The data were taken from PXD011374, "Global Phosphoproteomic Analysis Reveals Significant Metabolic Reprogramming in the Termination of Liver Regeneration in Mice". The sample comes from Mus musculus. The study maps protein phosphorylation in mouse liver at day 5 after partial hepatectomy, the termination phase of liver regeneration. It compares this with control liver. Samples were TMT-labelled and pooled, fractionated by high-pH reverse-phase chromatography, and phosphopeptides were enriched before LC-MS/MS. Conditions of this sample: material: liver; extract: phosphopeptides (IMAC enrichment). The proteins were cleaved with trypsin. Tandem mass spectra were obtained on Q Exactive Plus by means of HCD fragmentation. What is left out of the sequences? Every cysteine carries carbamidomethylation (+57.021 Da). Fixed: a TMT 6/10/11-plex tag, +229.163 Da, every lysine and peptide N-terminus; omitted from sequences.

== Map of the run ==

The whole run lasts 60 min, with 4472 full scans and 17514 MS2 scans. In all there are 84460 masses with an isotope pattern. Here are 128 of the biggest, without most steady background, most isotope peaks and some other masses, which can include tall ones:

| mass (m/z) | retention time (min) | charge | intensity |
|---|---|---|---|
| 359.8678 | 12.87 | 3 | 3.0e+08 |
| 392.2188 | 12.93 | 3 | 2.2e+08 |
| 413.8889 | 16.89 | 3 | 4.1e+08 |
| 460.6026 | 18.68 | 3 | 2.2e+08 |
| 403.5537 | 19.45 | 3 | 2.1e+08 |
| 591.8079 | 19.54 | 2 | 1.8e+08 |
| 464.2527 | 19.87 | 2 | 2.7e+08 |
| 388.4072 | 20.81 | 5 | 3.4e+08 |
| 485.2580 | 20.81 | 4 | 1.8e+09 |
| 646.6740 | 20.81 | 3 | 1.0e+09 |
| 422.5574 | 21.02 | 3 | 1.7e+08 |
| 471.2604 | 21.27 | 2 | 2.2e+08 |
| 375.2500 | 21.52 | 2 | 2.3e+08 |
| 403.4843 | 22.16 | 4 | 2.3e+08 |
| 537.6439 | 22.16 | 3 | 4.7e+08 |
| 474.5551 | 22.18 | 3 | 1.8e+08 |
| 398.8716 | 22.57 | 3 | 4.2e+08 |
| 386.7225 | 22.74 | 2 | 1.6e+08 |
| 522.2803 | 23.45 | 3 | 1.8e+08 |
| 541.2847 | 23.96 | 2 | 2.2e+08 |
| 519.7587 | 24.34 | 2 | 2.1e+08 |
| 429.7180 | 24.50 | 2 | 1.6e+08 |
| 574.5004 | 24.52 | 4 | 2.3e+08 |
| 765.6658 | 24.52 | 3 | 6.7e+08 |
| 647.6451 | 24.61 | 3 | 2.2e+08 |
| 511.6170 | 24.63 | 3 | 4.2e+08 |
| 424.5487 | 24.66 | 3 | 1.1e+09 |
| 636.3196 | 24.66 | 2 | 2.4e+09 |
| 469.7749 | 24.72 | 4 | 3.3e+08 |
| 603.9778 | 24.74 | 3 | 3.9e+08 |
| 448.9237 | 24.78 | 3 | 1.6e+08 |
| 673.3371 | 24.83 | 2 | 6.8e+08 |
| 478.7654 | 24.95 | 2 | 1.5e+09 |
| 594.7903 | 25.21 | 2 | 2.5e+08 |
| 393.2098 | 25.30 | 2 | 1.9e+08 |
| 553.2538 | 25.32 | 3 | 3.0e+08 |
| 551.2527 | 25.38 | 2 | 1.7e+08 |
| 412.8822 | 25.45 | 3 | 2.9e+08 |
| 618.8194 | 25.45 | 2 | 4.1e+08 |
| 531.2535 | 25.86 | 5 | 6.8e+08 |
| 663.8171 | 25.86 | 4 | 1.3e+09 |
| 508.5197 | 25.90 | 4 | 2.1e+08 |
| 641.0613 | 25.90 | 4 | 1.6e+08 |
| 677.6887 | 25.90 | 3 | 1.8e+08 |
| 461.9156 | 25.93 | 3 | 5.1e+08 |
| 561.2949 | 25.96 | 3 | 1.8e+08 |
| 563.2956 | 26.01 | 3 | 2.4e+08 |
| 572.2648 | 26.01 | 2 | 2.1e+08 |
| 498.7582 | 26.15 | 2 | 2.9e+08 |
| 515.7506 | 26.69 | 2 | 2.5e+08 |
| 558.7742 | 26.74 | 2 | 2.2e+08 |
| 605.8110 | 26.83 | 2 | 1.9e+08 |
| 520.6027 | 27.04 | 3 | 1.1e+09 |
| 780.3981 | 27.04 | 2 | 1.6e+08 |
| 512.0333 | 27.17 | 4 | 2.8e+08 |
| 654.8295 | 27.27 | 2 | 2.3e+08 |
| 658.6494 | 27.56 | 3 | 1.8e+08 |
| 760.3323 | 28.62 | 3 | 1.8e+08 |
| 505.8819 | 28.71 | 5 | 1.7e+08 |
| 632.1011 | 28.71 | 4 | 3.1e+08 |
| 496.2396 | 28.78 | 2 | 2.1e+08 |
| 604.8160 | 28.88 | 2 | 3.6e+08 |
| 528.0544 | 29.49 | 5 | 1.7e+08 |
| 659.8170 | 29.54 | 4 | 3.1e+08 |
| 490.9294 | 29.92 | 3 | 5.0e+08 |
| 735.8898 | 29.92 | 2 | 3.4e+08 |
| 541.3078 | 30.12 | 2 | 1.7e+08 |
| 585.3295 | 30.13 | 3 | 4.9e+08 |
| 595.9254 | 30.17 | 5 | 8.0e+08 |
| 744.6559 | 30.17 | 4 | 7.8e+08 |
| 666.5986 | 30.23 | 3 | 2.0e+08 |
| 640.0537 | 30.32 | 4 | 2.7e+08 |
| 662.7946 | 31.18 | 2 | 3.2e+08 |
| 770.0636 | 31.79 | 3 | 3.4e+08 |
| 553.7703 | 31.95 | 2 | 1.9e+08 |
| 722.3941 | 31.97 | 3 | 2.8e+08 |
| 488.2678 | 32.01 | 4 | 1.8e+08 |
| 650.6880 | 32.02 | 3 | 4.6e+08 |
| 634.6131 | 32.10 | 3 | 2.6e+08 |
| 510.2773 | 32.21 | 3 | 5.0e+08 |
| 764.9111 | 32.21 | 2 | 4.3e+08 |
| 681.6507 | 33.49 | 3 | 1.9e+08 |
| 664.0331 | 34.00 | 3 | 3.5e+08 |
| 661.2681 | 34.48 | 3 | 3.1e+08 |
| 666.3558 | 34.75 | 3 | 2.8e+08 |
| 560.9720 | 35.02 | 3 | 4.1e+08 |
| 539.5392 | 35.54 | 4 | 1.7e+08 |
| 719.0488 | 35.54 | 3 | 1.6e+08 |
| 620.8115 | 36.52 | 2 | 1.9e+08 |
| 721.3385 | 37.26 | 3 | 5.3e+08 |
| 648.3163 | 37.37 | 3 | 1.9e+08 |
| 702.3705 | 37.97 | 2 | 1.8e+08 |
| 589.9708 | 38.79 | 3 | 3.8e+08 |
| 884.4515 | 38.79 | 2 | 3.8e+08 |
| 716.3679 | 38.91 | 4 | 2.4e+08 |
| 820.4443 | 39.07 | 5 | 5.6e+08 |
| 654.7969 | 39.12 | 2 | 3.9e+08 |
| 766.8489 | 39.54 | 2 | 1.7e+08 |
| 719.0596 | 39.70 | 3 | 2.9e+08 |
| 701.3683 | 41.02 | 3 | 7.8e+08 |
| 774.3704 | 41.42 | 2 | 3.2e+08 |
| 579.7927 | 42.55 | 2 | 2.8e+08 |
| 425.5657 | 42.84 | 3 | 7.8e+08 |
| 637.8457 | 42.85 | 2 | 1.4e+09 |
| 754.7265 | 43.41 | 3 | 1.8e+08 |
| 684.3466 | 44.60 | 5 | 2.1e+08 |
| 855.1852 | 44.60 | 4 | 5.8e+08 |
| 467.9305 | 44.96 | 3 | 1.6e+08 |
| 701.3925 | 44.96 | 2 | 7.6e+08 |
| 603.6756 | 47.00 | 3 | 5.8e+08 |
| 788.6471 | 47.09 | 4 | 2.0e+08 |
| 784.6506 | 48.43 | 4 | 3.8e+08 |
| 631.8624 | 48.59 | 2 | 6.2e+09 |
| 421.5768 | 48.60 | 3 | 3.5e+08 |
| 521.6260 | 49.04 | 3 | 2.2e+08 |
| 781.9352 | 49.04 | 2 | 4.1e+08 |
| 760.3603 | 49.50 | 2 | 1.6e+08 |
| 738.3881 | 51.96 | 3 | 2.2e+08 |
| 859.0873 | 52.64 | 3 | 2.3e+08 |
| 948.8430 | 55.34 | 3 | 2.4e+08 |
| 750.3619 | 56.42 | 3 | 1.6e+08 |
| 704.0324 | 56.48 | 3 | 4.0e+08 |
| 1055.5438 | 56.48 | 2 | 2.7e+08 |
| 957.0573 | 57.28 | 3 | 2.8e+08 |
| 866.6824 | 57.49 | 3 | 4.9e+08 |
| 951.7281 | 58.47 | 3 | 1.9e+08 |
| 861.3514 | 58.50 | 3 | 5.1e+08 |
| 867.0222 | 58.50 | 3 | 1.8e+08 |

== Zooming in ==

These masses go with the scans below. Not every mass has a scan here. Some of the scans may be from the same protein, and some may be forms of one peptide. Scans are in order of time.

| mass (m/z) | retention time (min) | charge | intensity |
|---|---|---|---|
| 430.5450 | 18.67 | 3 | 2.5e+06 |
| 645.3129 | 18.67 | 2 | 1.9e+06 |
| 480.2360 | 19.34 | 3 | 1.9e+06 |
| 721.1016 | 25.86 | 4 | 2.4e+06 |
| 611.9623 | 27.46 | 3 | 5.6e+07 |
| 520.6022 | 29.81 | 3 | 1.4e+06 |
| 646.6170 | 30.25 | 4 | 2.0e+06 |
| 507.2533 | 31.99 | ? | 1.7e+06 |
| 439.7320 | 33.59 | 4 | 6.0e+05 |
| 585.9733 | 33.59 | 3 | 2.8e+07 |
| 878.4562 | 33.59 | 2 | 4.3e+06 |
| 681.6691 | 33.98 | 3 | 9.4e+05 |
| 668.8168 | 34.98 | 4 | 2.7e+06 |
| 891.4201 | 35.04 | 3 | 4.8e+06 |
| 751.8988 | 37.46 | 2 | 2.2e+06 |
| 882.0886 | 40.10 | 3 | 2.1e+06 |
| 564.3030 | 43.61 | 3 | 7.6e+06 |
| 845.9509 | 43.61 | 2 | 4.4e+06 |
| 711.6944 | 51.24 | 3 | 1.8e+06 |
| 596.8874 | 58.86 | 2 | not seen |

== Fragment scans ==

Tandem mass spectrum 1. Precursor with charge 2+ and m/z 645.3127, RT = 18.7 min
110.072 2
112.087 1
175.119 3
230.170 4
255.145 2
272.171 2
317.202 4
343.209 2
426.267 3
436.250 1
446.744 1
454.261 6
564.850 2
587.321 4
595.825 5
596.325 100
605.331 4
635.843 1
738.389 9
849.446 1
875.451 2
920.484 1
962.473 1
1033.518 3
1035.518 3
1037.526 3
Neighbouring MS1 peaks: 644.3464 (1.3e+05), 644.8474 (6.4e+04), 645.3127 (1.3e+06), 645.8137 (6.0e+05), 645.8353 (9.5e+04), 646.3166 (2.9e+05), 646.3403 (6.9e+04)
Match: SHPAS[Phospho]ASAPR
How sure: 55%
Could also be: SHPASAS[Phospho]APR (prob. 45%)
Same sequence; the site is what is uncertain.
From: Membrane progesterone receptor epsilon (Paqr9, Q6TCG2)
Assignments under the best match: 596.33 -> p-H3PO4++, 738.39 -> y8-H3PO4+, 454.26 -> b2+, 317.20 -> b1+, 230.17 -> intact tag, 175.12 -> y1+, 426.27 -> a2+, 272.17 -> y2+, 255.15 -> y2-NH3+, 875.45 -> y9-H3PO4+, 110.07 -> imm H, 343.21 -> y3+, 920.48 -> b8-H3PO4+, 849.45 -> b7-H3PO4+, 112.09 -> imm R-NH3, 436.25 -> b2-H2O+

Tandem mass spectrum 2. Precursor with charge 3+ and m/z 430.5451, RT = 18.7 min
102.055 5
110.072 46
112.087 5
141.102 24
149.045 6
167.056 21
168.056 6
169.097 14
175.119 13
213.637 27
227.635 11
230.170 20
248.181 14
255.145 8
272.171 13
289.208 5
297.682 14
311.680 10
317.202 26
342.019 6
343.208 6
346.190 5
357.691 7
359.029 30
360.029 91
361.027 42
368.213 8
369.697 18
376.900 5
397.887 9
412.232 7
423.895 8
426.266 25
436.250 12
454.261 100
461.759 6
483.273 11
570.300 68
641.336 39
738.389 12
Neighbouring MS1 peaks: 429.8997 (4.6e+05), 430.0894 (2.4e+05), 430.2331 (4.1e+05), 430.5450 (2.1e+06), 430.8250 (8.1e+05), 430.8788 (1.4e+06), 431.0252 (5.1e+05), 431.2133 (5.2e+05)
Match: SHPASAS[Phospho]APR
How sure: 85%
Could also be: SHPAS[Phospho]ASAPR (prob. 15%)
Same sequence; the site is what is uncertain.
From: Membrane progesterone receptor epsilon (Paqr9, Q6TCG2)
Assignments under the best match: 454.26 -> b2+, 570.30 -> y6-H3PO4+, 110.07 -> imm H, 641.34 -> y7-H3PO4+, 317.20 -> b1+, 426.27 -> a2+, 141.10 -> internal PA-CO, 230.17 -> intact tag, 369.70 -> y8-H3PO4++, 169.10 -> internal PA, 175.12 -> y1+, 272.17 -> y2+, 738.39 -> y8-H3PO4+, 436.25 -> b2-H2O+, 227.64 -> b2++, 311.68 -> b4++, 397.89 -> p-H3PO4+++, 255.15 -> y2-NH3+, 412.23 -> y4-H3PO4+, 343.21 -> y3+, 112.09 -> imm R-NH3, 289.21 -> a1+, 346.19 -> b5-H2O++

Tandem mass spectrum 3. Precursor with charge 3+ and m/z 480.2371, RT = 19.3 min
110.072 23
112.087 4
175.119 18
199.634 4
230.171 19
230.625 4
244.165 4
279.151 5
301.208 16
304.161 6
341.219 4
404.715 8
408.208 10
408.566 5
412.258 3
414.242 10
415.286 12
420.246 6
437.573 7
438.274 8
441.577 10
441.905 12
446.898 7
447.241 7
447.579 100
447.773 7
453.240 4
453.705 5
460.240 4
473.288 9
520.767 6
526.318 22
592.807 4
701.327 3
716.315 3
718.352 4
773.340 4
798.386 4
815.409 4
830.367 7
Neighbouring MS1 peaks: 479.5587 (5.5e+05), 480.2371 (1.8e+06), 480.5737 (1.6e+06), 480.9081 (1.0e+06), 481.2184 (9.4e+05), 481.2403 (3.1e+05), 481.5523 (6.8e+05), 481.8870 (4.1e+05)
Match: APQPSSSGS[Phospho]RR
How sure: 25%
Could also be: APQPSSS[Phospho]GSRR (prob. 20%); APQPSS[Phospho]SGSRR (prob. 20%); APQPS[Phospho]SSGSRR (prob. 20%)
Same sequence; the site is what is uncertain.
From: Transmembrane protein 238 (Tmem238, A9JSM3)
Assignments under the best match: 447.58 -> p-H3PO4+++, 526.32 -> b3+, 230.17 -> intact tag, 175.12 -> y1+, 301.21 -> b1+, 408.21 -> y8-H3PO4++, 520.77 -> y10-H3PO4++, 112.09 -> imm R-NH3, 815.41 -> y8-H3PO4+, 718.35 -> y7-H3PO4+

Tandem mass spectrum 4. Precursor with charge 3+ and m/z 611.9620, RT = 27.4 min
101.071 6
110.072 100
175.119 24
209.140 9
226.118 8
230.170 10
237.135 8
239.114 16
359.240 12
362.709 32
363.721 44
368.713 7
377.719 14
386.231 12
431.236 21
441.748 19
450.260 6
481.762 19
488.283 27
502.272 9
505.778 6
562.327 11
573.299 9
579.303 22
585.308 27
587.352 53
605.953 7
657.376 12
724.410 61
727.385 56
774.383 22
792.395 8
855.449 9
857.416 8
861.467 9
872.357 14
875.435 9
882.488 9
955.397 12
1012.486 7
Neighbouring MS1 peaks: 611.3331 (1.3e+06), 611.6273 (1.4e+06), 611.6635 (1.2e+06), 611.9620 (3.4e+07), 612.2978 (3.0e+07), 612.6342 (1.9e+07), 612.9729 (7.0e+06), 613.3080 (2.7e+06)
Match: S[Phospho]TSATDTHHVELAR
How sure: 65%
Could also be: STS[Phospho]ATDTHHVELAR (prob. 15%); ST[Phospho]SATDTHHVELAR (prob. 15%)
Same sequence; the site is what is uncertain.
From: Branched-chain alpha-ketoacid dehydrogenase kinase (Bckdk, O55028)
Assignments under the best match: 110.07 -> imm H, 724.41 -> y6+, 587.35 -> y5+, 362.71 -> y6++, 488.28 -> y4+, 175.12 -> y1+, 579.30 -> p-H3PO4+++, 774.38 -> b6-H3PO4+, 431.24 -> y7++, 481.76 -> y8++, 239.11 -> internal TH, 872.36 -> b6+, 955.40 -> b7-H2O+, 359.24 -> y3+, 230.17 -> intact tag, 861.47 -> y7+, 209.14 -> internal HV-CO, 875.44 -> b7-H3PO4+, 237.14 -> internal HV, 1012.49 -> b8-H3PO4+, 605.95 -> p-H2O+++

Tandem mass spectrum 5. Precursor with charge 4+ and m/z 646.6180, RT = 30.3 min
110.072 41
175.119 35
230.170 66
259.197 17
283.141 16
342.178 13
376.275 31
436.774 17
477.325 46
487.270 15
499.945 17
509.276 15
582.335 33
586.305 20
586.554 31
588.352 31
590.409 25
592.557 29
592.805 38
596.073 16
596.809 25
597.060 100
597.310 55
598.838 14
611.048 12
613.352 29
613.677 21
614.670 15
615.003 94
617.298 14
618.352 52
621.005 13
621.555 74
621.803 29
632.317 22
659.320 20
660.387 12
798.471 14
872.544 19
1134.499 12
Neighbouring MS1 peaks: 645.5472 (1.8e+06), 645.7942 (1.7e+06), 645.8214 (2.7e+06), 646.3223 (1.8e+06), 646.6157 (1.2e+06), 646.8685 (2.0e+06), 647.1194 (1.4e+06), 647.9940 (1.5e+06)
Match: RKSNHLNHVS[Phospho]PGQLTK
How sure: 80%
Could also be: RKS[Phospho]NHLNHVSPGQLTK (prob. 10%)
Same sequence; the site is what is uncertain.
From: Cyclin-Y-like protein 1 (Ccnyl1, D3YUJ3)
Assignments under the best match: 230.17 -> intact tag, 477.33 -> y2+, 110.07 -> imm H, 376.28 -> y1+, 590.41 -> y3+, 872.54 -> y6+, 436.77 -> y6++

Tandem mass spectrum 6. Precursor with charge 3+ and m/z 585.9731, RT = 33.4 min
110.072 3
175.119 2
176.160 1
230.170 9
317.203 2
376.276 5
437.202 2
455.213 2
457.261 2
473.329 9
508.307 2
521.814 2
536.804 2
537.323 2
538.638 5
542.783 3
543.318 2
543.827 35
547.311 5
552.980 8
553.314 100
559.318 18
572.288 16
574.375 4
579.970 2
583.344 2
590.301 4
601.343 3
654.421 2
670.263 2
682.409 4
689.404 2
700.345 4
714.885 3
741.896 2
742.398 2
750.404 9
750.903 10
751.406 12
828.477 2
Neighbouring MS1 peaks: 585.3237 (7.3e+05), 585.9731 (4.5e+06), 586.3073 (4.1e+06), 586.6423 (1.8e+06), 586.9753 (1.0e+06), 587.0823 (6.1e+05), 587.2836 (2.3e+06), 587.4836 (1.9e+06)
Match: SAS[Phospho]DAGIRDTPK
How sure: 90%
Could also be: S[Phospho]ASDAGIRDTPK (prob. 5%)
Same sequence; the site is what is uncertain.
From: SH3 and PX domain-containing protein 2A (Sh3pxd2a, O89032)
Assignments under the best match: 553.31 -> p-H3PO4+++, 543.83 -> y8++, 572.29 -> b4-H3PO4+, 473.33 -> y2+, 230.17 -> intact tag, 376.28 -> y1+, 574.38 -> y3+, 700.35 -> b6-H3PO4+, 601.34 -> y9++, 542.78 -> b9-H3PO4++, 670.26 -> b4+, 689.40 -> y4+, 508.31 -> y7++, 457.26 -> b3-H3PO4+, 579.97 -> p-H2O+++, 317.20 -> b1+, 828.48 -> y5-NH3+

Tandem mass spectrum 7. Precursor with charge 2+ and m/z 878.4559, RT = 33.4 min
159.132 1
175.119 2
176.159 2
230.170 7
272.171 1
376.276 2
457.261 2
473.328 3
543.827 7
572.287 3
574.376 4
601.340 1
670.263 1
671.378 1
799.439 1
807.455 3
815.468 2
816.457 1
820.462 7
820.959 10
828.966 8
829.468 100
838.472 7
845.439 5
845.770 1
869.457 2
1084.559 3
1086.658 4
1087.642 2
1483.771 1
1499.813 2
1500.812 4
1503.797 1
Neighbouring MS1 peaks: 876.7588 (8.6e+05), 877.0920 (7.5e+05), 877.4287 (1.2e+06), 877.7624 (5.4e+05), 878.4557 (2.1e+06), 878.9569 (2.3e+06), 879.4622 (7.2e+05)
The same neutral mass as scan 6, in a different charge state and at about the same time. Shared peaks include scan 6's b4+, y1+, y2+, y3+, y8++ and y9++.
Match: SAS[Phospho]DAGIRDTPK
How sure: 70%
Could also be: S[Phospho]ASDAGIRDTPK (prob. 25%)
Same sequence; the site is what is uncertain.
From: SH3 and PX domain-containing protein 2A (Sh3pxd2a, O89032)
Assignments under the best match: 829.47 -> p-H3PO4++, 543.83 -> y8++, 230.17 -> intact tag, 574.38 -> y3+, 572.29 -> b4-H3PO4+, 473.33 -> y2+, 1084.56 -> b9-H3PO4+, 376.28 -> y1+, 869.46 -> p-H2O++, 457.26 -> b3-H3PO4+, 670.26 -> b4+, 601.34 -> y9++

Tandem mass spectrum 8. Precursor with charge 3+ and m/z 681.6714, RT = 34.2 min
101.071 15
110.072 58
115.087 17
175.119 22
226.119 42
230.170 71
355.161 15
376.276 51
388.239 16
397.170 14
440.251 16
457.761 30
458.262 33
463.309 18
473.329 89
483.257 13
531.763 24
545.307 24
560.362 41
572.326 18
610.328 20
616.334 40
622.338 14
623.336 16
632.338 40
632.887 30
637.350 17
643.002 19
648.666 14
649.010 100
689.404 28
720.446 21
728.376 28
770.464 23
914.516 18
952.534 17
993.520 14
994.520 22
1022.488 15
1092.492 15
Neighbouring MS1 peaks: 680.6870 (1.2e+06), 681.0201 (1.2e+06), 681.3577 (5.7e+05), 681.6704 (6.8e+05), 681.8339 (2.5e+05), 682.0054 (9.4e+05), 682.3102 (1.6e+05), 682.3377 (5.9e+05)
Match: DSIHSSHS[Phospho]YGSLSK
How sure: 50%
Could also be: DSIHS[Phospho]SHSYGSLSK (prob. 30%); DSIHSS[Phospho]HSYGSLSK (prob. 20%)
Same sequence; the site is what is uncertain.
From: Protein unc-13 homolog B (Unc13b, Q9Z1N9)
Assignments under the best match: 649.01 -> p-H3PO4+++, 230.17 -> intact tag, 110.07 -> imm H, 376.28 -> y1+, 632.34 -> y10-H3PO4++, 545.31 -> b3+, 531.76 -> b8-H3PO4++, 720.45 -> y5+, 463.31 -> y2+, 952.53 -> y7-H3PO4+

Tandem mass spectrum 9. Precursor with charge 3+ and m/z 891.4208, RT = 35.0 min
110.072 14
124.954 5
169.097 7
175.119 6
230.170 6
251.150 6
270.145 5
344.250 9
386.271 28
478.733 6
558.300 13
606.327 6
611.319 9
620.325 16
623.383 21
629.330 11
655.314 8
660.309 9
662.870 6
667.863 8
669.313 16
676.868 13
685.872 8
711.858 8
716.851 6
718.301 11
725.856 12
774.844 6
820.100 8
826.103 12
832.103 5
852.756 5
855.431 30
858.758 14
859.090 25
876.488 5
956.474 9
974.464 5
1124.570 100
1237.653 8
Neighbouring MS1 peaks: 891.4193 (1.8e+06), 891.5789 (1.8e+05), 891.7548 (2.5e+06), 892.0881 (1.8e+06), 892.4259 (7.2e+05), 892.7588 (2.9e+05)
Match: RPAS[Phospho]PSS[Phospho]PEHLPATPAESPAQR
How sure: 65%
Could also be: RPAS[Phospho]PS[Phospho]SPEHLPATPAESPAQR (prob. 20%); RPASPS[Phospho]S[Phospho]PEHLPATPAESPAQR (prob. 10%)
Same sequence; the site is what is uncertain.
From: Sin3 histone deacetylase corepressor complex component SDS3 (Suds3, Q8BR65)
Assignments under the best match: 1124.57 -> y11+, 855.43 -> y8+, 386.27 -> b1+, 859.09 -> p-H3PO4+++ isotope, 623.38 -> b4-H3PO4+, 669.31 -> b10-H3PO4++, 110.07 -> imm H, 858.76 -> p-H3PO4+++, 558.30 -> y5+, 725.86 -> b11-H3PO4++, 718.30 -> b10++, 956.47 -> y9+, 1237.65 -> y12+, 169.10 -> internal PA, 230.17 -> intact tag, 175.12 -> y1+, 251.15 -> internal HL, 774.84 -> b11++, 270.15 -> internal PAT, 974.46 -> b7-H3PO4+

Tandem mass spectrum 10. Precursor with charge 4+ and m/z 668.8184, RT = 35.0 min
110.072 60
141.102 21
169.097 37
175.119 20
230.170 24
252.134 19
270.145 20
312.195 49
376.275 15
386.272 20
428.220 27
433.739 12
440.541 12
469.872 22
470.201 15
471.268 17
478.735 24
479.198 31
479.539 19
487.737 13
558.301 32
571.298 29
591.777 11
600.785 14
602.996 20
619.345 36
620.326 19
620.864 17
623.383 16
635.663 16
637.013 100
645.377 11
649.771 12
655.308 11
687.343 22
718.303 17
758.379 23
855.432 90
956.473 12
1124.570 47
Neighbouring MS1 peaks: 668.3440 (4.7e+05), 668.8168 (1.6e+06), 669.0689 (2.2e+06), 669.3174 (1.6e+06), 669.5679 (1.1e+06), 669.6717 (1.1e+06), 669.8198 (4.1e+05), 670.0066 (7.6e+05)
Match: RPAS[Phospho]PSS[Phospho]PEHLPATPAESPAQR
How sure: 85%
Could also be: RPAS[Phospho]PS[Phospho]SPEHLPATPAESPAQR (prob. 15%)
Same sequence; the site is what is uncertain.
From: Sin3 histone deacetylase corepressor complex component SDS3 (Suds3, Q8BR65)
Assignments under the best match: 855.43 -> y8+, 110.07 -> imm H, 312.20 -> b4-H3PO4++, 1124.57 -> y11+, 169.10 -> internal PA, 558.30 -> y5+, 428.22 -> y8++, 230.17 -> intact tag, 758.38 -> y7+, 687.34 -> y6+, 141.10 -> internal PA-CO, 386.27 -> b1+, 270.15 -> internal PAT, 175.12 -> y1+, 252.13 -> internal PAT-H2O, 718.30 -> b10++, 471.27 -> y4+, 623.38 -> b4-H3PO4+, 600.79 -> b9-H3PO4++, 487.74 -> b7-H3PO4++, 649.77 -> b9++, 956.47 -> y9+

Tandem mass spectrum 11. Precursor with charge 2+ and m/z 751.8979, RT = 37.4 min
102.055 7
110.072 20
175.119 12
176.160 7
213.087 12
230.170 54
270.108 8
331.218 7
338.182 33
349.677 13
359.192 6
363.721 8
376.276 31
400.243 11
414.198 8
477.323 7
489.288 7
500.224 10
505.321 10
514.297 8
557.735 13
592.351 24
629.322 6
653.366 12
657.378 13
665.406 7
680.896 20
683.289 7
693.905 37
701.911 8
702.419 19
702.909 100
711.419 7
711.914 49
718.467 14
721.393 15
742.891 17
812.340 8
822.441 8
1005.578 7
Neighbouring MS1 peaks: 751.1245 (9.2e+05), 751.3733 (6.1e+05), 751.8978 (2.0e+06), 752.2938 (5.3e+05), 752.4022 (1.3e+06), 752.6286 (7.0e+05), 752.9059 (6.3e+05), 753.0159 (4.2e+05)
Match: TS[Phospho]ATDLQTK
How sure: 65%
Could also be: TSAT[Phospho]DLQTK (prob. 35%)
Same sequence; the site is what is uncertain.
From: 3'(2'),5'-bisphosphate nucleotidase 1 (Bpnt1, Q9Z0S1)
Assignments under the best match: 702.91 -> p-H3PO4++, 230.17 -> intact tag, 376.28 -> y1+, 742.89 -> p-H2O++, 718.47 -> y4+, 400.24 -> b2-H3PO4+, 1005.58 -> y7+, 331.22 -> b1+, 477.32 -> y2+

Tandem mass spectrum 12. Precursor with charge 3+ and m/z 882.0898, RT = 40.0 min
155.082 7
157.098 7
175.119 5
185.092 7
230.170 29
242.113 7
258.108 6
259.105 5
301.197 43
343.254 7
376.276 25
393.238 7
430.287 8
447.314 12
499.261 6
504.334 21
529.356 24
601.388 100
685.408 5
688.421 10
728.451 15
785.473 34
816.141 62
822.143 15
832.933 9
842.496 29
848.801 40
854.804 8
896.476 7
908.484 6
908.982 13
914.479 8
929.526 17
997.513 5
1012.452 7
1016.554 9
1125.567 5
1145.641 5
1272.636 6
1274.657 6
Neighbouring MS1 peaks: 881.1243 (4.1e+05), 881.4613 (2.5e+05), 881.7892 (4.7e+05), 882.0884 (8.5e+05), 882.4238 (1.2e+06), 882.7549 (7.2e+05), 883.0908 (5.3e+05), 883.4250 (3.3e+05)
Match: LSVSS[Phospho]NDTQESGNSSGPSPGAK
How sure: 50%
Could also be: LSVS[Phospho]SNDTQESGNSSGPSPGAK (prob. 50%)
Same sequence; the site is what is uncertain.
From: Brefeldin A-inhibited guanine nucleotide-exchange protein 1 (Arfgef1, G3X9K3)
Assignments under the best match: 601.39 -> y4+, 301.20 -> y4++, 785.47 -> y6+, 230.17 -> intact tag, 842.50 -> y7+, 376.28 -> y1+, 529.36 -> b3+, 504.33 -> y3+, 929.53 -> y8+, 447.31 -> y2+, 688.42 -> y5+, 1016.55 -> y9+, 430.29 -> b2+, 914.48 -> b7-H3PO4+, 393.24 -> y6++, 157.10 -> internal PS-CO, 1012.45 -> b7+, 185.09 -> internal PS, 242.11 -> internal SGP, 343.25 -> b1+, 155.08 -> internal GP, 1274.66 -> y12+, 258.11 -> internal QE, 1272.64 -> b10-H3PO4+, 259.11 -> internal SGN, 685.41 -> b5-H3PO4+

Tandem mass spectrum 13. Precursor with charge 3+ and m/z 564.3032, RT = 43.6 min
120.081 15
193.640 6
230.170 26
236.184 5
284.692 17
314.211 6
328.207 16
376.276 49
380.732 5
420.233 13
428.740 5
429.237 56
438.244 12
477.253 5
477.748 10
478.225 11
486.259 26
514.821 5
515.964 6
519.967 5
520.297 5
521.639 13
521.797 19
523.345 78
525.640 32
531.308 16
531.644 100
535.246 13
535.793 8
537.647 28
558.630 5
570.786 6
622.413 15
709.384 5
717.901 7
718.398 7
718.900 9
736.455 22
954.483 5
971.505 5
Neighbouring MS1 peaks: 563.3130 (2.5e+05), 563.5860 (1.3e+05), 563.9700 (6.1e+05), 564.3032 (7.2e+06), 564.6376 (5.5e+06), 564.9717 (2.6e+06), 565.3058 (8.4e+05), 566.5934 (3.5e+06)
Match: RLS[Phospho]SSDNVFK
How sure: 90%
Could also be: RLSS[Phospho]SDNVFK (prob. 10%)
Same sequence; the site is what is uncertain.
From: GRAM domain-containing protein 2B (Gramd2b, Q6PEM6)
Assignments under the best match: 531.64 -> p-H3PO4+++, 523.35 -> y2+, 429.24 -> b6-H3PO4++, 376.28 -> y1+, 486.26 -> b7-H3PO4++, 230.17 -> intact tag, 736.46 -> y4+, 284.69 -> b3-H3PO4++, 328.21 -> b4-H3PO4++, 120.08 -> imm F, 622.41 -> y3+, 535.25 -> b7++, 478.23 -> b6++, 535.79 -> b8-H3PO4++, 193.64 -> b1++, 971.51 -> b7-H3PO4+, 558.63 -> p-NH3+++

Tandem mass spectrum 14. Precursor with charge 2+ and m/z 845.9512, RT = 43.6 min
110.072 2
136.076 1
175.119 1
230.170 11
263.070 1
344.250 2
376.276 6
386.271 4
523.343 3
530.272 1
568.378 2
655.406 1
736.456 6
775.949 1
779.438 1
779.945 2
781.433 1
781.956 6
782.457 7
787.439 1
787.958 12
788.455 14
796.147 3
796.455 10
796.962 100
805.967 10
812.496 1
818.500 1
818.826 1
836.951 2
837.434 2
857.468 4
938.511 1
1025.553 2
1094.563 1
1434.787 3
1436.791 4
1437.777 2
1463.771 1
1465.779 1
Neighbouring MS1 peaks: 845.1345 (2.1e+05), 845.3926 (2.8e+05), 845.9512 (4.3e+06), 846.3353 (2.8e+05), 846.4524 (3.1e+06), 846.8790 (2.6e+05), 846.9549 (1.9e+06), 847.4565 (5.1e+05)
Same neutral mass as scan 13, at another charge and at about the same time. The peaks in common include that scan's y1+, y2+ and y4+.
Match: RLS[Phospho]SSDNVFK
How sure: 90%
Could also be: RLSS[Phospho]SDNVFK (prob. 10%)
Same sequence; the site is what is uncertain.
From: GRAM domain-containing protein 2B (Gramd2b, Q6PEM6)
Assignments under the best match: 796.96 -> p-H3PO4++, 230.17 -> intact tag, 376.28 -> y1+, 736.46 -> y4+, 386.27 -> b1+, 857.47 -> b6-H3PO4+, 523.34 -> y2+, 568.38 -> b3-H3PO4+, 837.43 -> p-NH3++, 836.95 -> p-H2O++, 1025.55 -> y7+, 655.41 -> b4-H3PO4+, 938.51 -> y6+, 1094.56 -> y8-H3PO4+

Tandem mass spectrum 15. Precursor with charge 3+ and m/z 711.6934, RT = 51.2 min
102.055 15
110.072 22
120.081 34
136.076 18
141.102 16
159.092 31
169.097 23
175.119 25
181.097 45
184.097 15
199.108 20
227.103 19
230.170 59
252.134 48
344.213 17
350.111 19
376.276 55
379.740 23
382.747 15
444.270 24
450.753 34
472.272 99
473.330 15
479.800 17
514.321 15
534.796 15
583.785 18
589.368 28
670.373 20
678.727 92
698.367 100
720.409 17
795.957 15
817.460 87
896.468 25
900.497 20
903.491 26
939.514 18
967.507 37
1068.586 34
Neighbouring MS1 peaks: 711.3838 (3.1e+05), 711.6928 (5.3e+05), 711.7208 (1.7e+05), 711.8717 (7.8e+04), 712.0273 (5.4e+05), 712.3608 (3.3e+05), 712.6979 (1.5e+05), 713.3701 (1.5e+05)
Match: NQPEPTAPAT[Phospho]PMTSLLR
How sure: 99%
Could also be: none found
From: Sodium- and chloride-dependent GABA transporter 2 (Slc6a13, P31649)
Assignments: 698.37 -> b4+, 472.27 -> b2+, 817.46 -> y7+, 230.17 -> intact tag, 181.10 -> internal PT-H2O, 967.51 -> b7+, 450.75 -> y8-H3PO4++, 1068.59 -> y10-H3PO4+, 589.37 -> y5+, 896.47 -> b6+, 175.12 -> y1+, 169.10 -> internal AP, 900.50 -> y8-H3PO4+, 199.11 -> internal PT, 670.37 -> a4+, 227.10 -> internal PE, 350.11 -> internal PAT[Phospho], 939.51 -> a7+, 583.79 -> y10++, 720.41 -> y6+, 344.21 -> b1+, 141.10 -> internal AP-CO, 102.06 -> imm E, 534.80 -> y10-H3PO4++

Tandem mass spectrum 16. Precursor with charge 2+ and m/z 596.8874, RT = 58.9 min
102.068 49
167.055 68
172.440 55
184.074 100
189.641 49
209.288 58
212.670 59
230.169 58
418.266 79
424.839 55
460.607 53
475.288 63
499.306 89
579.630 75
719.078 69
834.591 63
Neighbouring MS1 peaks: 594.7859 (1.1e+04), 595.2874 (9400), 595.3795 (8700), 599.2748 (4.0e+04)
Match: no confident match

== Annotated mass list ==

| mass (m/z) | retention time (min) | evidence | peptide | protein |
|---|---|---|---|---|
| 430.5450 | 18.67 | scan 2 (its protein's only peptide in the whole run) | SHPASAS[Phospho]APR (site uncertain) | Paqr9 (rests on one peptide) |
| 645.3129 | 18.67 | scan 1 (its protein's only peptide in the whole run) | SHPAS[Phospho]ASAPR (site uncertain) | Paqr9 (rests on one peptide) |
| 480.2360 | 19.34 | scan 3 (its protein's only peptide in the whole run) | APQPSSSGS[Phospho]RR (site uncertain) | Tmem238 (rests on one peptide) |
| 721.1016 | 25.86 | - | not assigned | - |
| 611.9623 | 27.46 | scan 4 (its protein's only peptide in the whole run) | S[Phospho]TSATDTHHVELAR (site uncertain) | Bckdk (rests on one peptide) |
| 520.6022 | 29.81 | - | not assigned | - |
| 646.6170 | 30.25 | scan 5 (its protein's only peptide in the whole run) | RKSNHLNHVS[Phospho]PGQLTK (site uncertain) | Ccnyl1 (rests on one peptide) |
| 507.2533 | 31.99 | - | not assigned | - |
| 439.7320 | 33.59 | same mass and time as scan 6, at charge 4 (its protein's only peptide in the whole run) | SAS[Phospho]DAGIRDTPK (site uncertain) | Sh3pxd2a (rests on one peptide) |
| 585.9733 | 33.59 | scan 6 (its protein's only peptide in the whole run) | SAS[Phospho]DAGIRDTPK (site uncertain) | Sh3pxd2a (rests on one peptide) |
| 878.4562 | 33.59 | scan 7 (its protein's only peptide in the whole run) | SAS[Phospho]DAGIRDTPK (site uncertain) | Sh3pxd2a (rests on one peptide) |
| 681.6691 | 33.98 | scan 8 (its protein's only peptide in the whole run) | DSIHSSHS[Phospho]YGSLSK (site uncertain) | Unc13b (rests on one peptide) |
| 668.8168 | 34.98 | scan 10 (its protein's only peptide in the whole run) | RPAS[Phospho]PSS[Phospho]PEHLPATPAESPAQR (site uncertain) | Suds3 (rests on one peptide) |
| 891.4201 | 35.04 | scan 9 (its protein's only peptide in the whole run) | RPAS[Phospho]PSS[Phospho]PEHLPATPAESPAQR (site uncertain) | Suds3 (rests on one peptide) |
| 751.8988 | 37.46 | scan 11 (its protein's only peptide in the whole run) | TS[Phospho]ATDLQTK (site uncertain) | Bpnt1 (rests on one peptide) |
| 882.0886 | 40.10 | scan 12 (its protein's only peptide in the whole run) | LSVSS[Phospho]NDTQESGNSSGPSPGAK (site uncertain) | Arfgef1 (rests on one peptide) |
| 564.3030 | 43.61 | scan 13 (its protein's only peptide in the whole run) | RLS[Phospho]SSDNVFK (site uncertain) | Gramd2b (rests on one peptide) |
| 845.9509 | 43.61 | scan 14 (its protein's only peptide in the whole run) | RLS[Phospho]SSDNVFK (site uncertain) | Gramd2b (rests on one peptide) |
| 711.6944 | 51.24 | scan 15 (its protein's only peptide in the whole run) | NQPEPTAPAT[Phospho]PMTSLLR | Slc6a13 (rests on one peptide) |
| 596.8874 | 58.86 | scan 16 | not assigned | - |